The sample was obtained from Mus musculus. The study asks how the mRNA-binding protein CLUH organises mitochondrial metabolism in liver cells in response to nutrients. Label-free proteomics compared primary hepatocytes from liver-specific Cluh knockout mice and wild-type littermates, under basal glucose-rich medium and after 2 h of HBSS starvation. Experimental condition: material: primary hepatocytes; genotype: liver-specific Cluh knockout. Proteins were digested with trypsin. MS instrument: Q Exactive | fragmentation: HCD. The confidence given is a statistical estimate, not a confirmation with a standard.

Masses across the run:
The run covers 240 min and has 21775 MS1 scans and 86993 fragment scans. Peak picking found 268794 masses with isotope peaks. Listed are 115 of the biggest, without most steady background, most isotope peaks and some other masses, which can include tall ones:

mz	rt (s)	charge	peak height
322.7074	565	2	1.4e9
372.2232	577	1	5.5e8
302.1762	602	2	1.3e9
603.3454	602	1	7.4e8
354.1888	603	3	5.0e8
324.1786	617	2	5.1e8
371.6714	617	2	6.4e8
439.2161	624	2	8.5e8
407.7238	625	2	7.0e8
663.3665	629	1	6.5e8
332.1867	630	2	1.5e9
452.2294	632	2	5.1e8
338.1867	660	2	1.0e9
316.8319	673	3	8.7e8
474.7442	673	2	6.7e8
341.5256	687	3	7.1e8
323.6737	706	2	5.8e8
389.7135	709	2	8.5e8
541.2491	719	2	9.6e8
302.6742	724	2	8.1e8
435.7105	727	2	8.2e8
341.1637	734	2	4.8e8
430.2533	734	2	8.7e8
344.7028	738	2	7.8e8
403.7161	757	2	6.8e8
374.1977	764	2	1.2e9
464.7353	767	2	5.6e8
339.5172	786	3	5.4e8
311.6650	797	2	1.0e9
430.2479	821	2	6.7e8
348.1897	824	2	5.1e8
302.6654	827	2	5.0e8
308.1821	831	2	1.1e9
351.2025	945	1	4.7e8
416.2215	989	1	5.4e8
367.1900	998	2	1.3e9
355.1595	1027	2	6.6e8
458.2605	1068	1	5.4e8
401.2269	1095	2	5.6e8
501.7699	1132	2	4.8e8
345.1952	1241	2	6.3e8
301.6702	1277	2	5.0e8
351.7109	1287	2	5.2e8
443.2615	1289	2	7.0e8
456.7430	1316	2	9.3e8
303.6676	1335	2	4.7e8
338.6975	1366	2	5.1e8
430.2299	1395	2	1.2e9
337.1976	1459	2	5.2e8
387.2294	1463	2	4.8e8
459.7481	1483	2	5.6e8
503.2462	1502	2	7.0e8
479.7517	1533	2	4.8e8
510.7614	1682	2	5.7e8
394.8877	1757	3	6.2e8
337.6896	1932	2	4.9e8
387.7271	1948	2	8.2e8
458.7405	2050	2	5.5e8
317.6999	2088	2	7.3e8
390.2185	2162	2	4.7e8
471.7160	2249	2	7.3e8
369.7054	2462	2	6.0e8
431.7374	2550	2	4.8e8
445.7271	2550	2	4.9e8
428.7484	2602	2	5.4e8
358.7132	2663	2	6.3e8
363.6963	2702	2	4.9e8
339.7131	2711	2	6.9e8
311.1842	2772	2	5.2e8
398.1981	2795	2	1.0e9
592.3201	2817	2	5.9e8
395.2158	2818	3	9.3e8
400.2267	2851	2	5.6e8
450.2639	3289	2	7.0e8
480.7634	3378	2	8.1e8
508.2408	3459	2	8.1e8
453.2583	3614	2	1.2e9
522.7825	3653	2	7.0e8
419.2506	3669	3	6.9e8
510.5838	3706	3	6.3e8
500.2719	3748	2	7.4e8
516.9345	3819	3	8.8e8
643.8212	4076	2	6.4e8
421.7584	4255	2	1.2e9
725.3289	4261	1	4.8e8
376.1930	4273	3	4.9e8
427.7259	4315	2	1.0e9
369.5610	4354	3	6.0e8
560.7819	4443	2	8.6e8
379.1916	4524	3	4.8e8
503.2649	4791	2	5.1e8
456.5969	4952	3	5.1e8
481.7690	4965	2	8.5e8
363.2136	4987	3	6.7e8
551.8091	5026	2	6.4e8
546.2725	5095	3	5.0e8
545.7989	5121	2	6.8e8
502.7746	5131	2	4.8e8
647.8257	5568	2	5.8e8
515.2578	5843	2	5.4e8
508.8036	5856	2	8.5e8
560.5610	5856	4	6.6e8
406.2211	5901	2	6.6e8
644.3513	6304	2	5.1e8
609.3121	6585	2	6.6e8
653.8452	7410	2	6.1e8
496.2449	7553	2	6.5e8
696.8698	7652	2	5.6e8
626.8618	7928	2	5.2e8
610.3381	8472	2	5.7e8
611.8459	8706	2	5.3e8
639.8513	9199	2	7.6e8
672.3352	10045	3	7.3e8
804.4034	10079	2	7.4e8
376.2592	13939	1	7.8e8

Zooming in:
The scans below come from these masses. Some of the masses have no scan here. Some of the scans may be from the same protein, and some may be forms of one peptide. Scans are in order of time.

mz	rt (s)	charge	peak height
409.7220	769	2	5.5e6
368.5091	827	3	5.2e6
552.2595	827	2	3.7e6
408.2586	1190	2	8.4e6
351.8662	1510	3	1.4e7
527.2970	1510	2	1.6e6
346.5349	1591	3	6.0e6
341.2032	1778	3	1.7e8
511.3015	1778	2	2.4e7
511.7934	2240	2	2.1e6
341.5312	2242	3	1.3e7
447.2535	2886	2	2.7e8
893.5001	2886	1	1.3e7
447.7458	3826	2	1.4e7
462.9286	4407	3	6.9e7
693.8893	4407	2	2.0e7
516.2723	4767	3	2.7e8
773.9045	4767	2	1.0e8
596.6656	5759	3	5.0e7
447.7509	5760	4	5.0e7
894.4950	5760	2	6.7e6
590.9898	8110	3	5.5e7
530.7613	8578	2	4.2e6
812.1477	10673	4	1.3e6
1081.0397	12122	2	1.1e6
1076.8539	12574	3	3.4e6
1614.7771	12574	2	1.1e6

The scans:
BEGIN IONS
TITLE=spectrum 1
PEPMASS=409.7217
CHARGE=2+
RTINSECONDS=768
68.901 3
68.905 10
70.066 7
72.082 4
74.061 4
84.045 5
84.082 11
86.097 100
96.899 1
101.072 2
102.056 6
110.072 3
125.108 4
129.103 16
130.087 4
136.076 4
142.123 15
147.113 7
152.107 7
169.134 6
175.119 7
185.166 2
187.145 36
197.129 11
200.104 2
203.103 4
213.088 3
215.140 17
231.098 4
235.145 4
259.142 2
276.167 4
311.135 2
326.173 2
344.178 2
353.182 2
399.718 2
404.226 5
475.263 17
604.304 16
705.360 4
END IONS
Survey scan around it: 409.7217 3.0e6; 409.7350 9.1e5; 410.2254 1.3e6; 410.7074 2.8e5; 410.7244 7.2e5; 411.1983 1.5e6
Ion assignments: 74.061 is Imm-T | 84.045 is Imm-E-H2O | 86.097 is Imm-L/I | 101.072 is Imm-Q | 102.056 is Imm-E | 175.119 is y1 | 187.145 is a2 | 197.129 is b2-H2O | 200.104 is int AQ | 203.103 is int TE-CO | 213.088 is int TE-H2O | 215.140 is b2 | 231.098 is int TE | 259.142 is y2-NH3 | 276.167 is y2 | 326.173 is b3-H2O | 344.178 is b3 | 353.182 is y6 2+ | 404.226 is y3 | 475.263 is y4 | 604.304 is y5 | 705.360 is y6
Best candidate: LTEAQTR - 99%
Source protein: Carbamoyl-phosphate synthase [ammonia], mitochondrial (Cps1, Q8C196)

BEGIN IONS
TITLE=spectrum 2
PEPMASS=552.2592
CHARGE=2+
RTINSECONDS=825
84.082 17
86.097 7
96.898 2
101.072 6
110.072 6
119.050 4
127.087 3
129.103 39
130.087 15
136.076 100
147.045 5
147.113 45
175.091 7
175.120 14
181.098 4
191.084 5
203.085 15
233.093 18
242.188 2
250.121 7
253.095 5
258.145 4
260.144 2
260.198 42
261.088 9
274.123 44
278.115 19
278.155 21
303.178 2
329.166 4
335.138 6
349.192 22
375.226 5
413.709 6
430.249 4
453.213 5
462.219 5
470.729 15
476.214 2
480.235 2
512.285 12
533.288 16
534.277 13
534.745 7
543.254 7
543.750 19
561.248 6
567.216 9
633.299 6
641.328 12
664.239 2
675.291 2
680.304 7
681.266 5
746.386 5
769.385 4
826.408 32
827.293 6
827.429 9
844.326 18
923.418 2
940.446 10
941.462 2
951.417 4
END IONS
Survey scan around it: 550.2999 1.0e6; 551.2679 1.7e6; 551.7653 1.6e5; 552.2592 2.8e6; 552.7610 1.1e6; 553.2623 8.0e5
Ion assignments: 84.082 is Imm-K-NH3 | 86.097 is Imm-L/I | 101.072 is Imm-Q | 110.072 is Imm-H | 129.103 is y1-H2O | 130.087 is y1-NH3 | 136.076 is Imm-Y | 147.113 is y1 | 242.188 is y2-H2O | 250.121 is a2 | 253.095 is int HD | 260.198 is y2 | 261.088 is b2-NH3 | 278.115 is b2 | 335.138 is b3 | 375.226 is y3 | 413.709 is y7 2+ | 462.219 is y8-NH3 2+ | 470.729 is y8 2+ | 512.285 is y4 | 543.254 is p-H2O 2+ | 543.750 is p-NH3 2+ | 641.328 is y5 | 769.385 is y6 | 826.408 is y7 | 827.293 is b7-NH3 | 844.326 is b7 | 923.418 is y8-NH3 | 940.446 is y8
Best candidate: YNGQEHDIK - 99%
Source protein: Carbamoyl-phosphate synthase [ammonia], mitochondrial (Cps1, Q8C196)

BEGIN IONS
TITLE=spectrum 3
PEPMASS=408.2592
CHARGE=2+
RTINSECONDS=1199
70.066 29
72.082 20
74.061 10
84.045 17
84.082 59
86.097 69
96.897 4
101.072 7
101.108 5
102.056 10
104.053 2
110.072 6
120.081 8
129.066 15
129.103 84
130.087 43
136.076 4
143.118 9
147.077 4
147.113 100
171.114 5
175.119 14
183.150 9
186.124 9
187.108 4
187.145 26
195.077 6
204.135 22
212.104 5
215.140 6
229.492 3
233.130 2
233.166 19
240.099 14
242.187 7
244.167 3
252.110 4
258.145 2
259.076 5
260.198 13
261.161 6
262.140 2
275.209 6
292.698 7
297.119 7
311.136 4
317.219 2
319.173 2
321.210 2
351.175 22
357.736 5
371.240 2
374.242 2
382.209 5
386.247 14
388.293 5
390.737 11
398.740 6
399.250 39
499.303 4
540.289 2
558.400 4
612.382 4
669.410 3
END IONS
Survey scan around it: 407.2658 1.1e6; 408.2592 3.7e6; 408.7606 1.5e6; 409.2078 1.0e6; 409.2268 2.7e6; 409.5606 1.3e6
Ion assignments: 74.061 is a1 | 84.045 is Imm-Q-NH3 | 84.082 is Imm-K-NH3 | 86.097 is Imm-L/I | 101.072 is Imm-Q | 101.108 is Imm-K | 129.103 is y1-H2O | 130.087 is y1-NH3 | 147.113 is y1 | 186.124 is y2-H2O | 187.108 is y2-NH3 | 187.145 is a2 | 204.135 is y2 | 215.140 is b2 | 317.219 is y3 | 357.736 is y6 2+ | 371.240 is b3 | 399.250 is p-H2O 2+ | 499.303 is b4 | 612.382 is b5 | 669.410 is b6
Best candidate: TLRQLGK - 99%
Source protein: Carbamoyl-phosphate synthase [ammonia], mitochondrial (Cps1, Q8C196)

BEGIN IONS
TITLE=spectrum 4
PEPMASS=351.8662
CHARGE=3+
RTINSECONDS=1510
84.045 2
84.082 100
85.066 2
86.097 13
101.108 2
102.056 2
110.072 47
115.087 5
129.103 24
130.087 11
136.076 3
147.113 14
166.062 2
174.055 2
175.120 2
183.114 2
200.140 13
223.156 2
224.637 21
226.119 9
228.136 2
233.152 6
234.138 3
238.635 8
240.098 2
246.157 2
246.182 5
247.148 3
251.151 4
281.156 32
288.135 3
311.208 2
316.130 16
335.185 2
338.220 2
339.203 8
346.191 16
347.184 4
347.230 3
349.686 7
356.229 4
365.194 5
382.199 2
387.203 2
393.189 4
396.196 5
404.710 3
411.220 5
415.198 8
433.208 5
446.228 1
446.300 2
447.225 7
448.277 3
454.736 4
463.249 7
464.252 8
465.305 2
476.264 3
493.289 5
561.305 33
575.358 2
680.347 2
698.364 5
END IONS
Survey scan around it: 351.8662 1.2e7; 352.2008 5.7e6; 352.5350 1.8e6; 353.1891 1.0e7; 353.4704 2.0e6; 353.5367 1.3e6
Ion assignments: 84.082 is Imm-K-NH3 | 86.097 is Imm-L/I | 101.108 is a1 | 110.072 is Imm-H | 129.103 is y1-H2O | 130.087 is y1-NH3 | 147.113 is y1 | 200.140 is int NI-CO | 223.156 is int IH-CO | 226.119 is b2-NH3 | 228.136 is int NI | 238.635 is b4-NH3 2+ | 246.182 is y2 | 247.148 is b4 2+ | 251.151 is int IH | 281.156 is y4 2+ | 288.135 is int PW[+31.9898]-CO | 316.130 is int PW[+31.9898] | 338.220 is b3-H2O | 339.203 is b3-NH3 | 346.191 is p-NH3 3+ | 349.686 is y5 2+ | 356.229 is b3 | 365.194 is int NIH | 396.196 is b6-NH3 2+ | 404.710 is b6 2+ | 415.198 is int PW[+31.9898]V | 447.225 is y3-NH3 | 454.736 is y7-NH3 2+ | 463.249 is y7 2+ | 464.252 is y3 | 476.264 is b4-NH3 | 493.289 is b4 | 561.305 is y4 | 698.364 is y5
Best candidate: KNIHPW[+31.9898]VK - 90%
Source protein: Carbamoyl-phosphate synthase [ammonia], mitochondrial (Cps1, Q8C196)

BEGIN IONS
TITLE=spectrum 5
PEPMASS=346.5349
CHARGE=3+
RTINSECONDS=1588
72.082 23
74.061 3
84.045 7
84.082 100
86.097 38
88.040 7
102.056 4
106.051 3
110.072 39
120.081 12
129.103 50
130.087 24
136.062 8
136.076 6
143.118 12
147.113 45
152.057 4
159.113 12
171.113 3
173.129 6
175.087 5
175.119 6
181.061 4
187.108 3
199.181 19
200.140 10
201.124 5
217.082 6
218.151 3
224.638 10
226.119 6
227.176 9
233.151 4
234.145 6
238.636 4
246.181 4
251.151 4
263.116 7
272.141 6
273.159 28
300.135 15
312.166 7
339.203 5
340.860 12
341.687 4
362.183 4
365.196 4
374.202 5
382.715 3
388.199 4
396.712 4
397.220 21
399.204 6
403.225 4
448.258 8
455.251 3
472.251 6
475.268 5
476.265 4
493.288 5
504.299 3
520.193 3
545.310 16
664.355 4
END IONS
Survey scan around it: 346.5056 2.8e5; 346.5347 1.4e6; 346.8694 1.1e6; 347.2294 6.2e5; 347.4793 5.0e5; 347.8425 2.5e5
Against scan 4, this peptide measures about 15.99 Da lighter. Shared peaks include scan 4's b4, y1 and y2. Moved by the same mass, divided by the ion's charge: scan 4's b6 2+ to 396.712, y3 to 448.258, y4 to 545.310, y4 2+ to 273.159, y5 2+ to 341.687.
Ion assignments: 72.082 is Imm-V | 74.061 is y1 2+ | 84.082 is Imm-K-NH3 | 86.097 is Imm-L/I | 110.072 is Imm-H | 129.103 is y1-H2O | 130.087 is y1-NH3 | 147.113 is y1 | 226.119 is b2-NH3 | 238.636 is b4-NH3 2+ | 246.181 is y2 | 251.151 is int IH | 272.141 is int PW[+15.9949]-CO | 273.159 is y4 2+ | 300.135 is int PW[+15.9949] | 339.203 is b3-NH3 | 340.860 is p-NH3 3+ | 341.687 is y5 2+ | 365.196 is int NIH | 388.199 is b6-NH3 2+ | 396.712 is b6 2+ | 399.204 is int PW[+15.9949]V | 448.258 is y3 | 455.251 is y7 2+ | 476.265 is b4-NH3 | 493.288 is b4 | 545.310 is y4
Best candidate: KNIHPW[+15.9949]VK - 75%
Source protein: Carbamoyl-phosphate synthase [ammonia], mitochondrial (Cps1, Q8C196), if the peptide is right

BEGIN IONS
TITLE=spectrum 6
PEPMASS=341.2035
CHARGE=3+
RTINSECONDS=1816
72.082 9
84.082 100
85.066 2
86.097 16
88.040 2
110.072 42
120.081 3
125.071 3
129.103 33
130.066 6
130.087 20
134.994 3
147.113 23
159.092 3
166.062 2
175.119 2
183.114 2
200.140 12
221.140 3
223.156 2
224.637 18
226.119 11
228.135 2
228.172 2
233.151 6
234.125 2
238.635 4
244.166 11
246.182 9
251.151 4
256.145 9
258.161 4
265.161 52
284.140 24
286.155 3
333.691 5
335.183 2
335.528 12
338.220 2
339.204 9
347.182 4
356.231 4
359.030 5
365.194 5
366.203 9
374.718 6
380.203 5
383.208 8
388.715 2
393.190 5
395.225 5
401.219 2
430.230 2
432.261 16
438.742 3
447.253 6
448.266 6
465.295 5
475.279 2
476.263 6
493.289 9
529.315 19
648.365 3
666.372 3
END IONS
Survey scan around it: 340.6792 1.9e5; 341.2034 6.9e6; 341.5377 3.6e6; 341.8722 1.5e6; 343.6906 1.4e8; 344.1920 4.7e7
Against scan 4, the neutral mass is about 31.99 Da lighter. The peaks in common include scan 4's b3, b4, y1 and y2. Moved by the same mass, divided by the ion's charge: that scan's b6 2+ to 388.715, y3 to 432.261, y4 to 529.315, y4 2+ to 265.161, y5 to 666.372.
Ion assignments: 72.082 is Imm-V | 84.082 is Imm-K-NH3 | 86.097 is Imm-L/I | 110.072 is Imm-H | 129.103 is y1-H2O | 130.087 is y1-NH3 | 147.113 is y1 | 159.092 is Imm-W | 200.140 is int NI-CO | 223.156 is int IH-CO | 226.119 is b2-NH3 | 228.135 is int NI | 228.172 is y2-H2O | 238.635 is b4-NH3 2+ | 246.182 is y2 | 251.151 is int IH | 256.145 is int PW-CO | 258.161 is int WV-CO | 265.161 is y4 2+ | 284.140 is int PW | 286.155 is int WV | 333.691 is y5 2+ | 335.528 is p-NH3 3+ | 338.220 is b3-H2O | 339.204 is b3-NH3 | 356.231 is b3 | 365.194 is int NIH | 380.203 is b6-NH3 2+ | 383.208 is int PWV | 388.715 is b6 2+ | 432.261 is y3 | 438.742 is y7-NH3 2+ | 447.253 is y7 2+ | 465.295 is a4 | 475.279 is b4-H2O | 476.263 is b4-NH3 | 493.289 is b4 | 529.315 is y4 | 666.372 is y5
Best candidate: KNIHPWVK - 99%
Source protein: Carbamoyl-phosphate synthase [ammonia], mitochondrial (Cps1, Q8C196)

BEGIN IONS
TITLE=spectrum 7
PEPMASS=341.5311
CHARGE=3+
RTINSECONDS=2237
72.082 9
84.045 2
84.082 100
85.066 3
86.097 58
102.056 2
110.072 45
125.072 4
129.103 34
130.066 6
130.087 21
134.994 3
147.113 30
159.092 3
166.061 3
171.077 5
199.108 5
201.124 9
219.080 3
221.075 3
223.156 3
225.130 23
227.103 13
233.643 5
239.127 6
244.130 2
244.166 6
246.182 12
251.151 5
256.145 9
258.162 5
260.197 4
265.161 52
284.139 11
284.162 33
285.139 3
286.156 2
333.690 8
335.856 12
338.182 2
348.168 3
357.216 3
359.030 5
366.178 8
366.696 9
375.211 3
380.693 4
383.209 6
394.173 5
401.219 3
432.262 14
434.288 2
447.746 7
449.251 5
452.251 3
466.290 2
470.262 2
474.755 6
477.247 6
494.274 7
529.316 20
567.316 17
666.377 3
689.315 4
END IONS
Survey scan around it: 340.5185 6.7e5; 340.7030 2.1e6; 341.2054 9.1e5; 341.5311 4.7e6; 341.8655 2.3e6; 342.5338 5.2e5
Against scan 6, this peptide measures about 0.98 Da heavier. Recurring here: scan 6's y1, y2, y3, y4, y4 2+, y5 and y5 2+. Shifted by that mass, divided by the ion's charge: that scan's b3 to 357.216, b4 to 494.274, y7 2+ to 447.746.
Ion assignments: 72.082 is Imm-V | 84.082 is Imm-K-NH3 | 86.097 is Imm-L/I | 110.072 is Imm-H | 129.103 is y1-H2O | 130.087 is y1-NH3 | 147.113 is y1 | 159.092 is Imm-W | 223.156 is int IH-CO | 227.103 is b2-NH3 | 239.127 is b4-NH3 2+ | 244.130 is b2 | 246.182 is y2 | 251.151 is int IH | 256.145 is int PW-CO | 258.162 is int WV-CO | 265.161 is y4 2+ | 284.139 is int PW | 286.156 is int WV | 333.690 is y5 2+ | 335.856 is p-NH3 3+ | 357.216 is b3 | 366.178 is int N[+0.9840]IH | 380.693 is b6-NH3 2+ | 383.209 is int PWV | 432.262 is y3 | 447.746 is y7 2+ | 477.247 is b4-NH3 | 494.274 is b4 | 529.316 is y4 | 666.377 is y5
Best candidate: KN[+0.9840]IHPWVK - 99%
Source protein: Carbamoyl-phosphate synthase [ammonia], mitochondrial (Cps1, Q8C196)

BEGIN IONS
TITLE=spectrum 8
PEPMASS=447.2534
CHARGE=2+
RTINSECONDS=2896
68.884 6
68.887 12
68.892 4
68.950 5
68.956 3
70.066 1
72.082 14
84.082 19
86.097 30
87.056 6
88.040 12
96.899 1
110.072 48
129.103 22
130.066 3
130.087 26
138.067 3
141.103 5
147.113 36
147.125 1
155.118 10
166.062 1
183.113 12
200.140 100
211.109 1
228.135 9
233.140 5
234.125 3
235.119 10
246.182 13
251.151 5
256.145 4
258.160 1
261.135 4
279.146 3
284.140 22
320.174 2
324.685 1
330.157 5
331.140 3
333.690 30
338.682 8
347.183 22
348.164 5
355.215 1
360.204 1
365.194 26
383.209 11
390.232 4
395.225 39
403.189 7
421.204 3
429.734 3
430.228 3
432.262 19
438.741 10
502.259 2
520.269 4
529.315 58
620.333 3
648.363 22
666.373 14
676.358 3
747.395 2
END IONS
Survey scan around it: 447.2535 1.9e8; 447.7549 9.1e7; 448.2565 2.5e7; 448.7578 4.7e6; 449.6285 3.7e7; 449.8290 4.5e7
Against scan 6, the neutral mass is about 128.10 Da lighter. Recurring here: scan 6's y1, y2, y3, y4, y5 and y5 2+. Shifted by that mass: scan 6's b3 to 228.135 (b2 here), b4 to 365.194 (b3 here).
Ion assignments: 70.066 is Imm-P | 72.082 is Imm-V | 84.082 is Imm-K-NH3 | 86.097 is Imm-L/I | 87.056 is a1 | 110.072 is Imm-H | 129.103 is y1-H2O | 130.087 is y1-NH3 | 147.113 is y1 | 200.140 is a2 | 211.109 is b2-NH3 | 228.135 is b2 | 235.119 is int HP | 246.182 is y2 | 251.151 is int IH | 256.145 is int PW-CO | 284.140 is int PW | 333.690 is y5 2+ | 347.183 is b3-H2O | 348.164 is b3-NH3 | 365.194 is b3 | 383.209 is int PWV | 390.232 is y6 2+ | 432.262 is y3 | 438.741 is p-NH3 2+ | 520.269 is int HPWV | 529.315 is y4 | 666.373 is y5 | 747.395 is b6
Best candidate: NIHPWVK - 99%
Source protein: Carbamoyl-phosphate synthase [ammonia], mitochondrial (Cps1, Q8C196)

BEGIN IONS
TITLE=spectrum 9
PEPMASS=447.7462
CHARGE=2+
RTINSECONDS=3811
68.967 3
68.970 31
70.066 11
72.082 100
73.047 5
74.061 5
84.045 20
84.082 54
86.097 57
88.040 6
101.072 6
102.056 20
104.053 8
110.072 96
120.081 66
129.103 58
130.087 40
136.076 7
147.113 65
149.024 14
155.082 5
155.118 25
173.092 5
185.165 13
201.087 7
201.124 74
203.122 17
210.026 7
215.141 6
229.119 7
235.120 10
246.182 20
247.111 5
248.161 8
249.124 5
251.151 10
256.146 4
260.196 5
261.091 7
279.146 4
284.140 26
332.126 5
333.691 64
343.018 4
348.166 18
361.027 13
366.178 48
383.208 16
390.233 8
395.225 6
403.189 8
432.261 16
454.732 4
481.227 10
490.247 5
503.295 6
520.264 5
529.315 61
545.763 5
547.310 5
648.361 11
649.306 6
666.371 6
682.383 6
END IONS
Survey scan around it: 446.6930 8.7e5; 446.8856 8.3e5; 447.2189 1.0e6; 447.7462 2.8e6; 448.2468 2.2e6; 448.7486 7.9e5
Against scan 8, this peptide measures about 0.99 Da heavier. Recurring here: scan 8's y1, y2, y3, y4, y5, y5 2+ and y6 2+. Shifted by that mass: scan 8's b2 to 229.119, b3 to 366.178.
Ion assignments: 70.066 is Imm-P | 72.082 is Imm-V | 84.082 is Imm-K-NH3 | 86.097 is Imm-L/I | 88.040 is a1 | 110.072 is Imm-H | 129.103 is y1-H2O | 130.087 is y1-NH3 | 147.113 is y1 | 201.124 is a2 | 229.119 is b2 | 235.120 is int HP | 246.182 is y2 | 251.151 is int IH | 256.146 is int PW-CO | 284.140 is int PW | 333.691 is y5 2+ | 348.166 is b3-H2O | 366.178 is b3 | 383.208 is int PWV | 390.233 is y6 2+ | 432.261 is y3 | 520.264 is int HPWV | 529.315 is y4 | 649.306 is b5 | 666.371 is y5
Best candidate: N[+0.9840]IHPWVK - 99%
Source protein: Carbamoyl-phosphate synthase [ammonia], mitochondrial (Cps1, Q8C196)

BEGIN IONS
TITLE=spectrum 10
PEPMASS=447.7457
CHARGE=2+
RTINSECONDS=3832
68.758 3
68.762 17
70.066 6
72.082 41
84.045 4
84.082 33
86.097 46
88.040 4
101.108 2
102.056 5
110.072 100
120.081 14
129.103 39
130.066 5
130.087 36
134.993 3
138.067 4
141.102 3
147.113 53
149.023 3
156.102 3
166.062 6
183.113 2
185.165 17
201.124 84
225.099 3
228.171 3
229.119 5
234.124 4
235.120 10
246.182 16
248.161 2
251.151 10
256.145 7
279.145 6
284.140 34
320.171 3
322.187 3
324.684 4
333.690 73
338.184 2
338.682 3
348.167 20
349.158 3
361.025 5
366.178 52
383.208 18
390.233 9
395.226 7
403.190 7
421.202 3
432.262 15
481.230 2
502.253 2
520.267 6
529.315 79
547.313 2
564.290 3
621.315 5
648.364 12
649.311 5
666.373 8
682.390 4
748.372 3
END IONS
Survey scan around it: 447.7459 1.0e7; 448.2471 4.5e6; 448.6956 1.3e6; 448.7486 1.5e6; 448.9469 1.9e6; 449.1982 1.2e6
The same precursor as scan 9 and at about the same time. The peaks in common include that scan's b5, y1, y2, y3, y4, y5, y5 2+ and y6 2+.
Ion assignments: 70.066 is Imm-P | 72.082 is Imm-V | 84.082 is Imm-K-NH3 | 86.097 is Imm-L/I | 88.040 is a1 | 101.108 is Imm-K | 110.072 is Imm-H | 129.103 is y1-H2O | 130.087 is y1-NH3 | 147.113 is y1 | 201.124 is a2 | 228.171 is y2-H2O | 229.119 is b2 | 235.120 is int HP | 246.182 is y2 | 251.151 is int IH | 256.145 is int PW-CO | 284.140 is int PW | 333.690 is y5 2+ | 338.184 is a3 | 348.167 is b3-H2O | 366.178 is b3 | 383.208 is int PWV | 390.233 is y6 2+ | 421.202 is int HPW | 432.262 is y3 | 520.267 is int HPWV | 529.315 is y4 | 621.315 is a5 | 649.311 is b5 | 666.373 is y5 | 748.372 is b6
Best candidate: N[+0.9840]IHPWVK - 99%
Source protein: Carbamoyl-phosphate synthase [ammonia], mitochondrial (Cps1, Q8C196)

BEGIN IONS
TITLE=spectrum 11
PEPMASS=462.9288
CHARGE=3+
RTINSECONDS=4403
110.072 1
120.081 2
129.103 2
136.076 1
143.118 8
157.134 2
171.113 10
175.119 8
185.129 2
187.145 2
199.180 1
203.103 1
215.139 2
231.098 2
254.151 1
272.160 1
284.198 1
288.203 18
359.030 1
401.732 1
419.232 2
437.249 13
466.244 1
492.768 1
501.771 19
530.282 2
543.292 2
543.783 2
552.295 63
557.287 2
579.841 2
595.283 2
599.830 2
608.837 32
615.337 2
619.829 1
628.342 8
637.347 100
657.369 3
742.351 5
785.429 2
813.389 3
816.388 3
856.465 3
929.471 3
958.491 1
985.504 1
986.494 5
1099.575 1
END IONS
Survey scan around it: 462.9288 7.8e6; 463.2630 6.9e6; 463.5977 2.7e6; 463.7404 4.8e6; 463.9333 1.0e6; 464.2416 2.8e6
Ion assignments: 143.118 is a2 | 171.113 is b2 | 175.119 is y1 | 187.145 is int LT-CO | 203.103 is int TE-CO | 215.139 is int LT | 231.098 is int TE | 254.151 is int GLT-H2O | 272.160 is int GLT | 284.198 is b3 | 288.203 is y2 | 401.732 is y6 2+ | 437.249 is y7 2+ | 492.768 is y8-H2O 2+ | 501.771 is y8 2+ | 543.292 is y9-H2O 2+ | 543.783 is y9-NH3 2+ | 552.295 is y9 2+ | 599.830 is y10-H2O 2+ | 608.837 is y10 2+ | 628.342 is y11-H2O 2+ | 637.347 is y11 2+ | 657.369 is y5-NH3 | 785.429 is y6-NH3 | 856.465 is y7-NH3 | 985.504 is y8-NH3 | 1099.575 is b10
Best candidate: LGLTEAQTRELR - 99%
Source protein: Carbamoyl-phosphate synthase [ammonia], mitochondrial (Cps1, Q8C196)

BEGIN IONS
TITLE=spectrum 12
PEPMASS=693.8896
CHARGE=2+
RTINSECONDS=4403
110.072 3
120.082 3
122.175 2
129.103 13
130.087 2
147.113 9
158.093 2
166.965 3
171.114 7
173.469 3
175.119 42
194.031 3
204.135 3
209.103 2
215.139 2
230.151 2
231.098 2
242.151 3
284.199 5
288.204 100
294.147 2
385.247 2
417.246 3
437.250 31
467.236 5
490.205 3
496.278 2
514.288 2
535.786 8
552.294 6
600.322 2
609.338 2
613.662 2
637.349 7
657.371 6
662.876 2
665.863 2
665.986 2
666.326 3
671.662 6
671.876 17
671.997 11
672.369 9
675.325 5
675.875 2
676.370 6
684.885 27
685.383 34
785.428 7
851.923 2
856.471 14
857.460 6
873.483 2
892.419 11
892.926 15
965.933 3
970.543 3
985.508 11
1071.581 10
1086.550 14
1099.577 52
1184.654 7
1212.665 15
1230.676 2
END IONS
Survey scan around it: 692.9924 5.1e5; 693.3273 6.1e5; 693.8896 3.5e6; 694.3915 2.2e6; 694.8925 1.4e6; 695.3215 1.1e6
The same neutral mass as scan 11, in a different charge state and at about the same time. The peaks in common include that scan's b2, b3, b10, y1, y2, y7 2+, y9 2+ and y11 2+.
Ion assignments: 158.093 is y1-NH3 | 171.114 is b2 | 175.119 is y1 | 215.139 is int LT | 231.098 is int TE | 284.199 is b3 | 288.204 is y2 | 385.247 is b4 | 417.246 is y3 | 437.250 is y7 2+ | 496.278 is b5-H2O | 514.288 is b5 | 552.294 is y9 2+ | 600.322 is y10-NH3 2+ | 637.349 is y11 2+ | 657.371 is y5-NH3 | 684.885 is p-H2O 2+ | 685.383 is p-NH3 2+ | 785.428 is y6-NH3 | 856.471 is y7-NH3 | 873.483 is y7 | 970.543 is b9 | 985.508 is y8-NH3 | 1071.581 is a10 | 1086.550 is y9-NH3 | 1099.577 is b10 | 1212.665 is b11
Best candidate: LGLTEAQTRELR - 99%
Source protein: Carbamoyl-phosphate synthase [ammonia], mitochondrial (Cps1, Q8C196)

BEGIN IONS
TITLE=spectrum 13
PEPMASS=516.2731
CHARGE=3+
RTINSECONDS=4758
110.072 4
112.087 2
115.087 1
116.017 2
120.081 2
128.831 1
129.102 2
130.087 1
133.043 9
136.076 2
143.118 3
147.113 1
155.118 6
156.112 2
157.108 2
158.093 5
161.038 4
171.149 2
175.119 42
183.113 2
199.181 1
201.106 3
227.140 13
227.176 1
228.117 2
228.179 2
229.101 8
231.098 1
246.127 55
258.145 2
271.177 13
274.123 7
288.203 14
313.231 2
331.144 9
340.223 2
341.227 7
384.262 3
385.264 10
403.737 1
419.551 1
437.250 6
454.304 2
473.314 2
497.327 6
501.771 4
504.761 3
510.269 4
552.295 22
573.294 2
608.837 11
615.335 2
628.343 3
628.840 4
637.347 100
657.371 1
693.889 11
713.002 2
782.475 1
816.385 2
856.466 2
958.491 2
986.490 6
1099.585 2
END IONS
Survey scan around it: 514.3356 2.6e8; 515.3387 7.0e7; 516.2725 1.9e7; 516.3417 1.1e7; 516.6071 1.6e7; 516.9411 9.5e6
Relative to scan 12, the neutral mass is about 160.03 Da heavier. Recurring here: that scan's y1, y2, y7 2+, y9 2+ and y11 2+. Shifted by that mass: that scan's b2 to 331.144 (b3 here).
Ion assignments: 112.087 is Imm-R-NH3 | 133.043 is a1 | 157.108 is y1-H2O | 158.093 is y1-NH3 | 175.119 is y1 | 231.098 is int TE | 246.127 is a2 | 271.177 is y2-NH3 | 274.123 is b2 | 288.203 is y2 | 331.144 is b3 | 437.250 is y7 2+ | 501.771 is y8 2+ | 510.269 is p-H2O 3+ | 552.295 is y9 2+ | 608.837 is y10 2+ | 628.343 is y11-H2O 2+ | 628.840 is y11-NH3 2+ | 637.347 is y11 2+ | 657.371 is y5-NH3 | 693.889 is y12 2+ | 856.466 is y7-NH3
Best candidate: C[+57.0215]LGLTEAQTRELR - 99%
Source protein: Carbamoyl-phosphate synthase [ammonia], mitochondrial (Cps1, Q8C196)

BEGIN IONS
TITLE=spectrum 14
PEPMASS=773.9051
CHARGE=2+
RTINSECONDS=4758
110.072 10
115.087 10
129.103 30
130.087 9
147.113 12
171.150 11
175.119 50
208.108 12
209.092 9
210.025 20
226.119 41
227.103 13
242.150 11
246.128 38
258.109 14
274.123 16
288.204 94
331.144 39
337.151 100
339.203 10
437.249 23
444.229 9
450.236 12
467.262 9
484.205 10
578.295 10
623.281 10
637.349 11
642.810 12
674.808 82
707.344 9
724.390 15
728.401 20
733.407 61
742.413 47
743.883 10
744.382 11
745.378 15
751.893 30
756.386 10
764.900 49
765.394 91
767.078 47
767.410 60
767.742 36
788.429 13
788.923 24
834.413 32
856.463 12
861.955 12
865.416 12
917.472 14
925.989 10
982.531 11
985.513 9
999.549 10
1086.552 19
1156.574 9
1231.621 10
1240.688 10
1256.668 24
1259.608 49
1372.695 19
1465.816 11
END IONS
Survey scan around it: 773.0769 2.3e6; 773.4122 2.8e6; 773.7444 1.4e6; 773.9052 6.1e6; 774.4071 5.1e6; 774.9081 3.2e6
The same neutral mass as scan 13, at another charge and at about the same time. The peaks in common include that scan's b2, b3, y1, y2, y7 2+ and y11 2+.
Ion assignments: 175.119 is y1 | 246.128 is a2 | 274.123 is b2 | 288.204 is y2 | 331.144 is b3 | 437.249 is y7 2+ | 444.229 is b4 | 637.349 is y11 2+ | 764.900 is p-H2O 2+ | 765.394 is p-NH3 2+ | 856.463 is y7-NH3 | 985.513 is y8-NH3 | 1086.552 is y9-NH3 | 1231.621 is a11 | 1256.668 is y11-NH3 | 1259.608 is b11 | 1372.695 is b12
Best candidate: C[+57.0215]LGLTEAQTRELR - 98%
Source protein: Carbamoyl-phosphate synthase [ammonia], mitochondrial (Cps1, Q8C196)

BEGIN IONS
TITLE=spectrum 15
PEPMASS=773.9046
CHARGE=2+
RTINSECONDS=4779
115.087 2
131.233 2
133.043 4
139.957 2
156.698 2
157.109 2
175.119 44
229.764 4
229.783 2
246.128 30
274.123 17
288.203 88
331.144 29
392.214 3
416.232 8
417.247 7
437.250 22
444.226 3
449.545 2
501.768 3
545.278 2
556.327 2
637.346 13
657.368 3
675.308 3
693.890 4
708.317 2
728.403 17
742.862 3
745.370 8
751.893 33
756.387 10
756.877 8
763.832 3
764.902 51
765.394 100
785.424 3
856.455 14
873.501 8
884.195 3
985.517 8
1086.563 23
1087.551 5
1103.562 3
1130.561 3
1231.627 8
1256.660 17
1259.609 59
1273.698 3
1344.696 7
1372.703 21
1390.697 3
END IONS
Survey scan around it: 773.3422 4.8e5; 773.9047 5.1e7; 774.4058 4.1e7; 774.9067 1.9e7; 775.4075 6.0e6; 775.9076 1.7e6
The same precursor as scan 14 and at about the same time. The peaks in common include scan 14's b3, b4, b11, b12, y1, y2, y7 2+ and y11 2+.
Ion assignments: 133.043 is a1 | 157.109 is y1-H2O | 175.119 is y1 | 246.128 is a2 | 274.123 is b2 | 288.203 is y2 | 331.144 is b3 | 416.232 is a4 | 417.247 is y3 | 437.250 is y7 2+ | 444.226 is b4 | 501.768 is y8 2+ | 545.278 is b5 | 556.327 is y4-NH3 | 637.346 is y11 2+ | 657.368 is y5-NH3 | 693.890 is y12 2+ | 764.902 is p-H2O 2+ | 765.394 is p-NH3 2+ | 785.424 is y6-NH3 | 856.455 is y7-NH3 | 873.501 is y7 | 985.517 is y8-NH3 | 1086.563 is y9-NH3 | 1130.561 is b10 | 1256.660 is y11-NH3 | 1259.609 is b11 | 1273.698 is y11 | 1344.696 is a12 | 1372.703 is b12
Best candidate: C[+57.0215]LGLTEAQTRELR - 99%
Source protein: Carbamoyl-phosphate synthase [ammonia], mitochondrial (Cps1, Q8C196)

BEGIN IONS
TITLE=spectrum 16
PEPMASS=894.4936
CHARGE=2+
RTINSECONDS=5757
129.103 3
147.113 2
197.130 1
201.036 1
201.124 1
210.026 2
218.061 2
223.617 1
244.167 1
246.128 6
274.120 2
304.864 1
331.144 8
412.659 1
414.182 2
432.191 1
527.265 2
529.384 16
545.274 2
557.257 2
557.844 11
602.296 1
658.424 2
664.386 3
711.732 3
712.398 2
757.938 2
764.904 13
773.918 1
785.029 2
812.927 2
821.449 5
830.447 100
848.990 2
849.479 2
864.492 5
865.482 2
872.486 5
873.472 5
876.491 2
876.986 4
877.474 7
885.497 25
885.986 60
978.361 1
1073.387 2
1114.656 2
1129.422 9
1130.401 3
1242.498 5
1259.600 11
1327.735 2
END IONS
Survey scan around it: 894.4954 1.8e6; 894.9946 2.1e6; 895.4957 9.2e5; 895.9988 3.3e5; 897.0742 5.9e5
Compared with scan 13, this peptide measures about 241.18 Da heavier. The peaks in common include that scan's b2 and b3. Shifted by that mass, divided by the ion's charge: that scan's y2 to 529.384 (y4 here), y7 2+ to 557.844 (y9 2+ here), y11 2+ to 757.938 (y13 2+ here).
Ion assignments: 129.103 is y1-H2O | 147.113 is y1 | 246.128 is a2 | 274.120 is b2 | 331.144 is b3 | 527.265 is b5-H2O | 529.384 is y4 | 545.274 is b5 | 557.844 is y9 2+ | 658.424 is y5 | 757.938 is y13 2+ | 764.904 is b13 2+ | 812.927 is b14-NH3 2+ | 821.449 is b14 2+ | 885.497 is p-H2O 2+ | 885.986 is p-NH3 2+ | 1114.656 is y9 | 1259.600 is b11 | 1327.735 is y11-NH3
Best candidate: C[+57.0215]LGLTEAQTRELRLK - 99%
Source protein: Carbamoyl-phosphate synthase [ammonia], mitochondrial (Cps1, Q8C196)

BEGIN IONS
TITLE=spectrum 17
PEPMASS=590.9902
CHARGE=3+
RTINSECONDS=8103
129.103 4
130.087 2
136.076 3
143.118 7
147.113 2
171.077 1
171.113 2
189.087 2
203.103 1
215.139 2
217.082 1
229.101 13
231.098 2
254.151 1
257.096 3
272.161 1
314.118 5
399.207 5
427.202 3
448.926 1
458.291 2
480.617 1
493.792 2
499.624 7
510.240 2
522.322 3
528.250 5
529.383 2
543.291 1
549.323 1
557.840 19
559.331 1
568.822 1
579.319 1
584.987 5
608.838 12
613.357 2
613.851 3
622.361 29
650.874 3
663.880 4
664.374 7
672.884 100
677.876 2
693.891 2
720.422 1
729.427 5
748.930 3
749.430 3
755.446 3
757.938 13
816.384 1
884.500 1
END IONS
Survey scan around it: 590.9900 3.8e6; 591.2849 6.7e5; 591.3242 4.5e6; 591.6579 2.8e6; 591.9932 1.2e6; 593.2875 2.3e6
Against scan 16, this peptide measures about 17.02 Da lighter. Recurring here: that scan's y1, y4, y9 2+ and y13 2+. Shifted by that mass: scan 16's b2 to 257.096, b3 to 314.118, b5 to 528.250.
Ion assignments: 129.103 is y1-H2O | 130.087 is y1-NH3 | 143.118 is int LG-CO | 147.113 is y1 | 171.113 is int LG | 203.103 is int TE-CO | 215.139 is int LT | 229.101 is a2 | 231.098 is int TE | 254.151 is int GLT-H2O | 257.096 is b2 | 272.161 is int GLT | 314.118 is b3 | 399.207 is a4 | 427.202 is b4 | 458.291 is y7 2+ | 510.240 is b5-H2O | 522.322 is y8 2+ | 528.250 is b5 | 529.383 is y4 | 549.323 is y9-NH3 2+ | 557.840 is y9 2+ | 584.987 is p-H2O 3+ | 613.357 is y10-H2O 2+ | 613.851 is y10-NH3 2+ | 622.361 is y10 2+ | 663.880 is y11-H2O 2+ | 664.374 is y11-NH3 2+ | 672.884 is y11 2+ | 720.422 is y12-H2O 2+ | 729.427 is y12 2+ | 748.930 is y13-H2O 2+ | 749.430 is y13-NH3 2+ | 757.938 is y13 2+
Best candidate: C[+39.9949]LGLTEAQTRELRLK - 75%
Source protein: Carbamoyl-phosphate synthase [ammonia], mitochondrial (Cps1, Q8C196), if the peptide is right

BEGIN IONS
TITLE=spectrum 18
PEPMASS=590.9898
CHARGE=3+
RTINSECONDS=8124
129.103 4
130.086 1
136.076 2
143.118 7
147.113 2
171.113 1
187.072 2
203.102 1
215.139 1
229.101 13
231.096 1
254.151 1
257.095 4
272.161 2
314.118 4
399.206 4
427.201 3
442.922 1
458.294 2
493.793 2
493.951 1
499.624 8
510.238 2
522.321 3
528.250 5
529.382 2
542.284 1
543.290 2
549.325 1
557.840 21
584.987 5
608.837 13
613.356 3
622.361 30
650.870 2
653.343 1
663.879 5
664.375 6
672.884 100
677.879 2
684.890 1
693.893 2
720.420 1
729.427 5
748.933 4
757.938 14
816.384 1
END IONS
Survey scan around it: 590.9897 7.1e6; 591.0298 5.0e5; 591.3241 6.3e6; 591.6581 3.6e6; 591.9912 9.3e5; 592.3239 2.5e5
Against scan 16, the neutral mass is about 17.03 Da lighter. Recurring here: that scan's y1, y4, y9 2+ and y13 2+. Moved by the same mass: that scan's b2 to 257.095, b3 to 314.118, b5 to 528.250.
Ion assignments: 129.103 is y1-H2O | 130.086 is y1-NH3 | 143.118 is int LG-CO | 147.113 is y1 | 171.113 is int LG | 203.102 is int TE-CO | 215.139 is int LT | 229.101 is a2 | 231.096 is int TE | 254.151 is int GLT-H2O | 257.095 is b2 | 272.161 is int GLT | 314.118 is b3 | 399.206 is a4 | 427.201 is b4 | 458.294 is y7 2+ | 510.238 is b5-H2O | 522.321 is y8 2+ | 528.250 is b5 | 529.382 is y4 | 549.325 is y9-NH3 2+ | 557.840 is y9 2+ | 584.987 is p-H2O 3+ | 613.356 is y10-H2O 2+ | 622.361 is y10 2+ | 663.879 is y11-H2O 2+ | 664.375 is y11-NH3 2+ | 672.884 is y11 2+ | 720.420 is y12-H2O 2+ | 729.427 is y12 2+ | 748.933 is y13-H2O 2+ | 757.938 is y13 2+
Best candidate: C[+39.9949]LGLTEAQTRELRLK - 75%
Source protein: Carbamoyl-phosphate synthase [ammonia], mitochondrial (Cps1, Q8C196), if the peptide is right

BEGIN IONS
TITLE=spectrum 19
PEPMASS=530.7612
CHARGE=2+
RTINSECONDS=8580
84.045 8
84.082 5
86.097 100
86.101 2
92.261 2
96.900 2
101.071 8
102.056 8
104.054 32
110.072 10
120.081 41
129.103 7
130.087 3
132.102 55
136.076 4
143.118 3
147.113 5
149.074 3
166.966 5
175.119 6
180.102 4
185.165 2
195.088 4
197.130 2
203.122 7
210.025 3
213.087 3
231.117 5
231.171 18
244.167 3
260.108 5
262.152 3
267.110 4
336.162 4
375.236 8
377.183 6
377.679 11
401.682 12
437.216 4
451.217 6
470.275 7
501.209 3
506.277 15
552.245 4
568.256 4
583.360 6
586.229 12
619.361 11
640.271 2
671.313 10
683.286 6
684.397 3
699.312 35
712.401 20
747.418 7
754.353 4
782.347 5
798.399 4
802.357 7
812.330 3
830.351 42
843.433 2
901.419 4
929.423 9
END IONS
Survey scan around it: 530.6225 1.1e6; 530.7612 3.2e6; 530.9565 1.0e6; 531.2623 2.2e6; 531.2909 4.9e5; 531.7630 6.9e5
Ion assignments: 84.045 is Imm-E-H2O | 86.097 is Imm-L/I | 102.056 is Imm-E | 104.054 is Imm-M | 110.072 is Imm-H | 120.081 is Imm-F | 132.102 is y1 | 195.088 is int HG | 203.122 is int MV-CO | 231.117 is int MV | 231.171 is y2 | 267.110 is int EH | 437.216 is int EHGI | 586.229 is b5 | 671.313 is a6 | 699.312 is b6 | 802.357 is a7 | 830.351 is b7 | 929.423 is b8
Best candidate: FDEHGIMVL - 95%
Source protein: Carbamoyl-phosphate synthase [ammonia], mitochondrial (Cps1, Q8C196)

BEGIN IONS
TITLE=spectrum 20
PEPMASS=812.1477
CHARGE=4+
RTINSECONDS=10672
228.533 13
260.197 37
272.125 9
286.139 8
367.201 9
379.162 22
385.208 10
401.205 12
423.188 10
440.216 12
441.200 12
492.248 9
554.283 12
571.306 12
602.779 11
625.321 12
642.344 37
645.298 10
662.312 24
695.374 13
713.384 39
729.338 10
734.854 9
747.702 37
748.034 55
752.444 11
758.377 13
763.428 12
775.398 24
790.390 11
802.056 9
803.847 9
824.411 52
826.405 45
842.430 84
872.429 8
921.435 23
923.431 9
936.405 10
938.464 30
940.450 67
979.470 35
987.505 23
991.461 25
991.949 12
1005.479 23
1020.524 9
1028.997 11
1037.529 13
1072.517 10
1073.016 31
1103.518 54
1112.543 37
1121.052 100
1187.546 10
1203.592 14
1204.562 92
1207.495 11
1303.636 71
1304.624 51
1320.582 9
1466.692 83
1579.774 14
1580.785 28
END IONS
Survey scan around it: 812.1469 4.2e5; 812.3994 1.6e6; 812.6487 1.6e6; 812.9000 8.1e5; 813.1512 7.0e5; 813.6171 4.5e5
Compared with scan 2, the neutral mass is about 2142.06 Da heavier. Shared peaks include scan 2's y2, y7 and y8.
Ion assignments: 260.197 is y2 | 272.125 is int AAE | 379.162 is int TNY | 385.208 is int LAAE | 401.205 is int DTLA | 440.216 is b4-H2O | 441.200 is b4-NH3 | 492.248 is int TNYL | 554.283 is b5-NH3 | 571.306 is b5 | 602.779 is y10 2+ | 625.321 is b6-NH3 | 642.344 is b6 | 662.312 is int PSVTNY | 695.374 is b7-H2O | 713.384 is b7 | 747.702 is y19 3+ | 748.034 is y19 3+ iso1 | 790.390 is y13 2+ | 802.056 is y20 3+ | 824.411 is b8-H2O | 826.405 is y7 | 842.430 is b8 | 923.431 is y8-NH3 | 940.450 is y8 | 979.470 is y16 2+ | 1005.479 is b9 | 1028.997 is y17 2+ | 1072.517 is y18 2+ | 1103.518 is y9 | 1112.543 is y19-NH3 2+ | 1121.052 is y19 2+ | 1187.546 is y10-NH3 | 1204.562 is y10 | 1303.636 is y11 | 1466.692 is y12 | 1579.774 is y13
Best candidate: QIDTLAAEYPSVTNYLYVTYNGQEHDIK - 99%
Source protein: Carbamoyl-phosphate synthase [ammonia], mitochondrial (Cps1, Q8C196)

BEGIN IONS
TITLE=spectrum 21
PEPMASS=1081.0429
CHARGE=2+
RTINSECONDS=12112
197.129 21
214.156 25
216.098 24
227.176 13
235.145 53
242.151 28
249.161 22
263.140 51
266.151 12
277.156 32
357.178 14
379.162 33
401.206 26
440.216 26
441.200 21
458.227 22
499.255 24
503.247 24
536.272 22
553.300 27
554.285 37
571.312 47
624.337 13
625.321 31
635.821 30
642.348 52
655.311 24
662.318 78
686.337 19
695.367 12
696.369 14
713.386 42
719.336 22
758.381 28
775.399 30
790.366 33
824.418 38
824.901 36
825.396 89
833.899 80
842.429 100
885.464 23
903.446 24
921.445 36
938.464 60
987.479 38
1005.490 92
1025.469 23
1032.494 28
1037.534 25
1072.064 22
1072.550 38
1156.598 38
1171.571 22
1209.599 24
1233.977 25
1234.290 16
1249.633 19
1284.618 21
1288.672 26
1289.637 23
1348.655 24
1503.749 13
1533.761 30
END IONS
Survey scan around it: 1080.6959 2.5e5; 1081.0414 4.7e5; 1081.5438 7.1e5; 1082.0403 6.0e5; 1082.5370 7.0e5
Relative to scan 20, the neutral mass is about 1084.49 Da lighter. Shared peaks include scan 20's b5, b6, b7, b8 and b9.
Ion assignments: 214.156 is a2 | 216.098 is int TN | 235.145 is int YV-CO | 242.151 is b2 | 249.161 is int YL-CO | 263.140 is int YV | 277.156 is int YL | 357.178 is b3 | 379.162 is int TNY | 401.206 is int DTLA | 440.216 is b4-H2O | 441.200 is b4-NH3 | 458.227 is b4 | 499.255 is int PSVTN | 553.300 is b5-H2O | 554.285 is b5-NH3 | 571.312 is b5 | 624.337 is b6-H2O | 625.321 is b6-NH3 | 642.348 is b6 | 662.318 is int PSVTNY | 713.386 is b7 | 824.418 is b8-H2O | 825.396 is b8-NH3 | 842.429 is b8 | 987.479 is b9-H2O | 1005.490 is b9 | 1156.598 is y10 | 1171.571 is b11-H2O | 1503.749 is b14
Best candidate: QIDTLAAEYPSVTNYLYVT - 99%
Source protein: Carbamoyl-phosphate synthase [ammonia], mitochondrial (Cps1, Q8C196)

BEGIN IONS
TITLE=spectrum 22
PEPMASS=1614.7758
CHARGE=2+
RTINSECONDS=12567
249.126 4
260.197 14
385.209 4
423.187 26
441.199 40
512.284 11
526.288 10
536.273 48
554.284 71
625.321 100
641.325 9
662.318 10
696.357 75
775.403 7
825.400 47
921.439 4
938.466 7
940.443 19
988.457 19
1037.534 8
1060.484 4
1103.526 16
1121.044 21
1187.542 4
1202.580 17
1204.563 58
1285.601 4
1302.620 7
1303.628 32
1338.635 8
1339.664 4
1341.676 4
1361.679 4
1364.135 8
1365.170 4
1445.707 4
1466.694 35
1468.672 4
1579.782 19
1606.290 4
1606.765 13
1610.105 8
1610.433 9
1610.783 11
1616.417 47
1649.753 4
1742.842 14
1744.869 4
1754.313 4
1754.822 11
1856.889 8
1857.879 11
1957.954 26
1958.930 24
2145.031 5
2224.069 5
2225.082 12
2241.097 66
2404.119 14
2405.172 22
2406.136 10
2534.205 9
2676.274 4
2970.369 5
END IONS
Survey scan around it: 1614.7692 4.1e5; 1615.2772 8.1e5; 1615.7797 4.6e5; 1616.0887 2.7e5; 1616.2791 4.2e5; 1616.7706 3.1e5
Relative to scan 20, this peptide measures about 17.02 Da lighter. Shared peaks include that scan's y2, y8, y9, y10, y11, y12, y13 and y19 2+. Shifted by that mass: scan 20's b5 to 554.284, b6 to 625.321, b7 to 696.357, b8 to 825.400, b9 to 988.457.
Ion assignments: 260.197 is y2 | 385.209 is int LAAE | 423.187 is b4-H2O | 441.199 is b4 | 512.284 is y4 | 526.288 is a5 | 536.273 is b5-H2O | 554.284 is b5 | 625.321 is b6 | 641.325 is y5 | 662.318 is int PSVTNY | 696.357 is b7 | 825.400 is b8 | 940.443 is y8 | 988.457 is b9 | 1103.526 is y9 | 1121.044 is y19 2+ | 1187.542 is y10-NH3 | 1202.580 is y20 2+ | 1204.563 is y10 | 1302.620 is y22 2+ | 1303.628 is y11 | 1466.694 is y12 | 1579.782 is y13 | 1649.753 is b15 | 1742.842 is y14 | 1856.889 is y15 | 1857.879 is y15 iso1 | 1957.954 is y16 | 2224.069 is y19-NH3 | 2241.097 is y19
Best candidate: [-17.0265]-QIDTLAAEYPSVTNYLYVTYNGQEHDIK - 99%
Source protein: Carbamoyl-phosphate synthase [ammonia], mitochondrial (Cps1, Q8C196)

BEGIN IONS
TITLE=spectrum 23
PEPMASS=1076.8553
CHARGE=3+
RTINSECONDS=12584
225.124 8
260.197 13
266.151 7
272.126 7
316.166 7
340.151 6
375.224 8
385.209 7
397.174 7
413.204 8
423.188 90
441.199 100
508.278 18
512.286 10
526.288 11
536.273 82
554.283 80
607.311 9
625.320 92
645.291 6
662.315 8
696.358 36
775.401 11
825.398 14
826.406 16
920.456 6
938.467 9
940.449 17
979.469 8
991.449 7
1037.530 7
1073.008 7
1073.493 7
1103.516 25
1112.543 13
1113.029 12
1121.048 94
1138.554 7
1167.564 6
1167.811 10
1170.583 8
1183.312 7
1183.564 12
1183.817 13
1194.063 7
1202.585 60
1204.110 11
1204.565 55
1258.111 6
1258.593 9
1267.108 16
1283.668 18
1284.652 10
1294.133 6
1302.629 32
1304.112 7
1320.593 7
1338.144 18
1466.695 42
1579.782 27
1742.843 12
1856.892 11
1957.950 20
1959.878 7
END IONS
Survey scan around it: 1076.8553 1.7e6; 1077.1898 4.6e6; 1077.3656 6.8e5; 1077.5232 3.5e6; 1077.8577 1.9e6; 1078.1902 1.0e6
The same neutral mass as scan 22, at another charge and at about the same time. The peaks in common include scan 22's y12, y13, y14, y15, y16, y19 2+, y20 2+ and y22 2+.
Ion assignments: 225.124 is b2 | 260.197 is y2 | 272.126 is int AAE | 340.151 is b3 | 375.224 is y3 | 385.209 is int LAAE | 413.204 is a4 | 423.188 is b4-H2O | 441.199 is b4 | 512.286 is y4 | 526.288 is a5 | 536.273 is b5-H2O | 554.283 is b5 | 607.311 is b6-H2O | 625.320 is b6 | 662.315 is int PSVTNY | 696.358 is b7 | 825.398 is b8 | 826.406 is y7 | 940.449 is y8 | 979.469 is y16 2+ | 1103.516 is y9 | 1112.543 is y19-NH3 2+ | 1121.048 is y19 2+ | 1194.063 is y20-NH3 2+ | 1202.585 is y20 2+ | 1204.565 is y10 | 1258.111 is y21-H2O 2+ | 1258.593 is y21-NH3 2+ | 1267.108 is y21 2+ | 1302.629 is y22 2+ | 1338.144 is y23 2+ | 1466.695 is y12 | 1579.782 is y13 | 1742.843 is y14 | 1856.892 is y15 | 1957.950 is y16
Best candidate: [-17.0265]-QIDTLAAEYPSVTNYLYVTYNGQEHDIK - 99%
Source protein: Carbamoyl-phosphate synthase [ammonia], mitochondrial (Cps1, Q8C196)

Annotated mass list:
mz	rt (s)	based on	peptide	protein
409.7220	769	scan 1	LTEAQTR	Cps1
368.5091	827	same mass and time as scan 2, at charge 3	YNGQEHDIK	Cps1
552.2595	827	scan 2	YNGQEHDIK	Cps1
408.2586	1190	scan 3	TLRQLGK	Cps1
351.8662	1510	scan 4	KNIHPW[+31.9898]VK	Cps1
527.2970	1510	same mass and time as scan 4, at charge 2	KNIHPW[+31.9898]VK	Cps1
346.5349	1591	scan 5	KNIHPW[+15.9949]VK (uncertain)	Cps1, if the peptide is right
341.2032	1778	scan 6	KNIHPWVK	Cps1
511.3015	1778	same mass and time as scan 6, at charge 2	KNIHPWVK	Cps1
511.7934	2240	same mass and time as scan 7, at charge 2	KN[+0.9840]IHPWVK	Cps1
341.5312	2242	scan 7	KN[+0.9840]IHPWVK	Cps1
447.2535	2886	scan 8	NIHPWVK	Cps1
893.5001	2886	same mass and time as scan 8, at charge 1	NIHPWVK	Cps1
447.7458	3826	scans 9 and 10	N[+0.9840]IHPWVK	Cps1
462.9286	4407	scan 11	LGLTEAQTRELR	Cps1
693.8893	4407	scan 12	LGLTEAQTRELR	Cps1
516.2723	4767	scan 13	C[+57.0215]LGLTEAQTRELR	Cps1
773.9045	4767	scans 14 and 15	C[+57.0215]LGLTEAQTRELR	Cps1
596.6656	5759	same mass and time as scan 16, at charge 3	C[+57.0215]LGLTEAQTRELRLK	Cps1
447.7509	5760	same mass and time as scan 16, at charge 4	C[+57.0215]LGLTEAQTRELRLK	Cps1
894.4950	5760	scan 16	C[+57.0215]LGLTEAQTRELRLK	Cps1
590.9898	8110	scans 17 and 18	C[+39.9949]LGLTEAQTRELRLK (uncertain)	Cps1, if the peptide is right
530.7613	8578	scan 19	FDEHGIMVL	Cps1
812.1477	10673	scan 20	QIDTLAAEYPSVTNYLYVTYNGQEHDIK	Cps1
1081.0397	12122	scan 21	QIDTLAAEYPSVTNYLYVT	Cps1
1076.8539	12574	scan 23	[-17.0265]-QIDTLAAEYPSVTNYLYVTYNGQEHDIK	Cps1
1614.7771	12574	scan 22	[-17.0265]-QIDTLAAEYPSVTNYLYVTYNGQEHDIK	Cps1

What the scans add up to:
- Scans 1, 2, 3, 4, 6, 7, 8, 9, 10, 11, 12, 13, 14, 15, 16, 19, 20, 21, 22 and 23: 11 peptides of Carbamoyl-phosphate synthase [ammonia], mitochondrial (Cps1, Q8C196). These scans cover residues 920-979 and 1002-1008 of its 1500 residues. Scans 5, 17 and 18 may belong here too.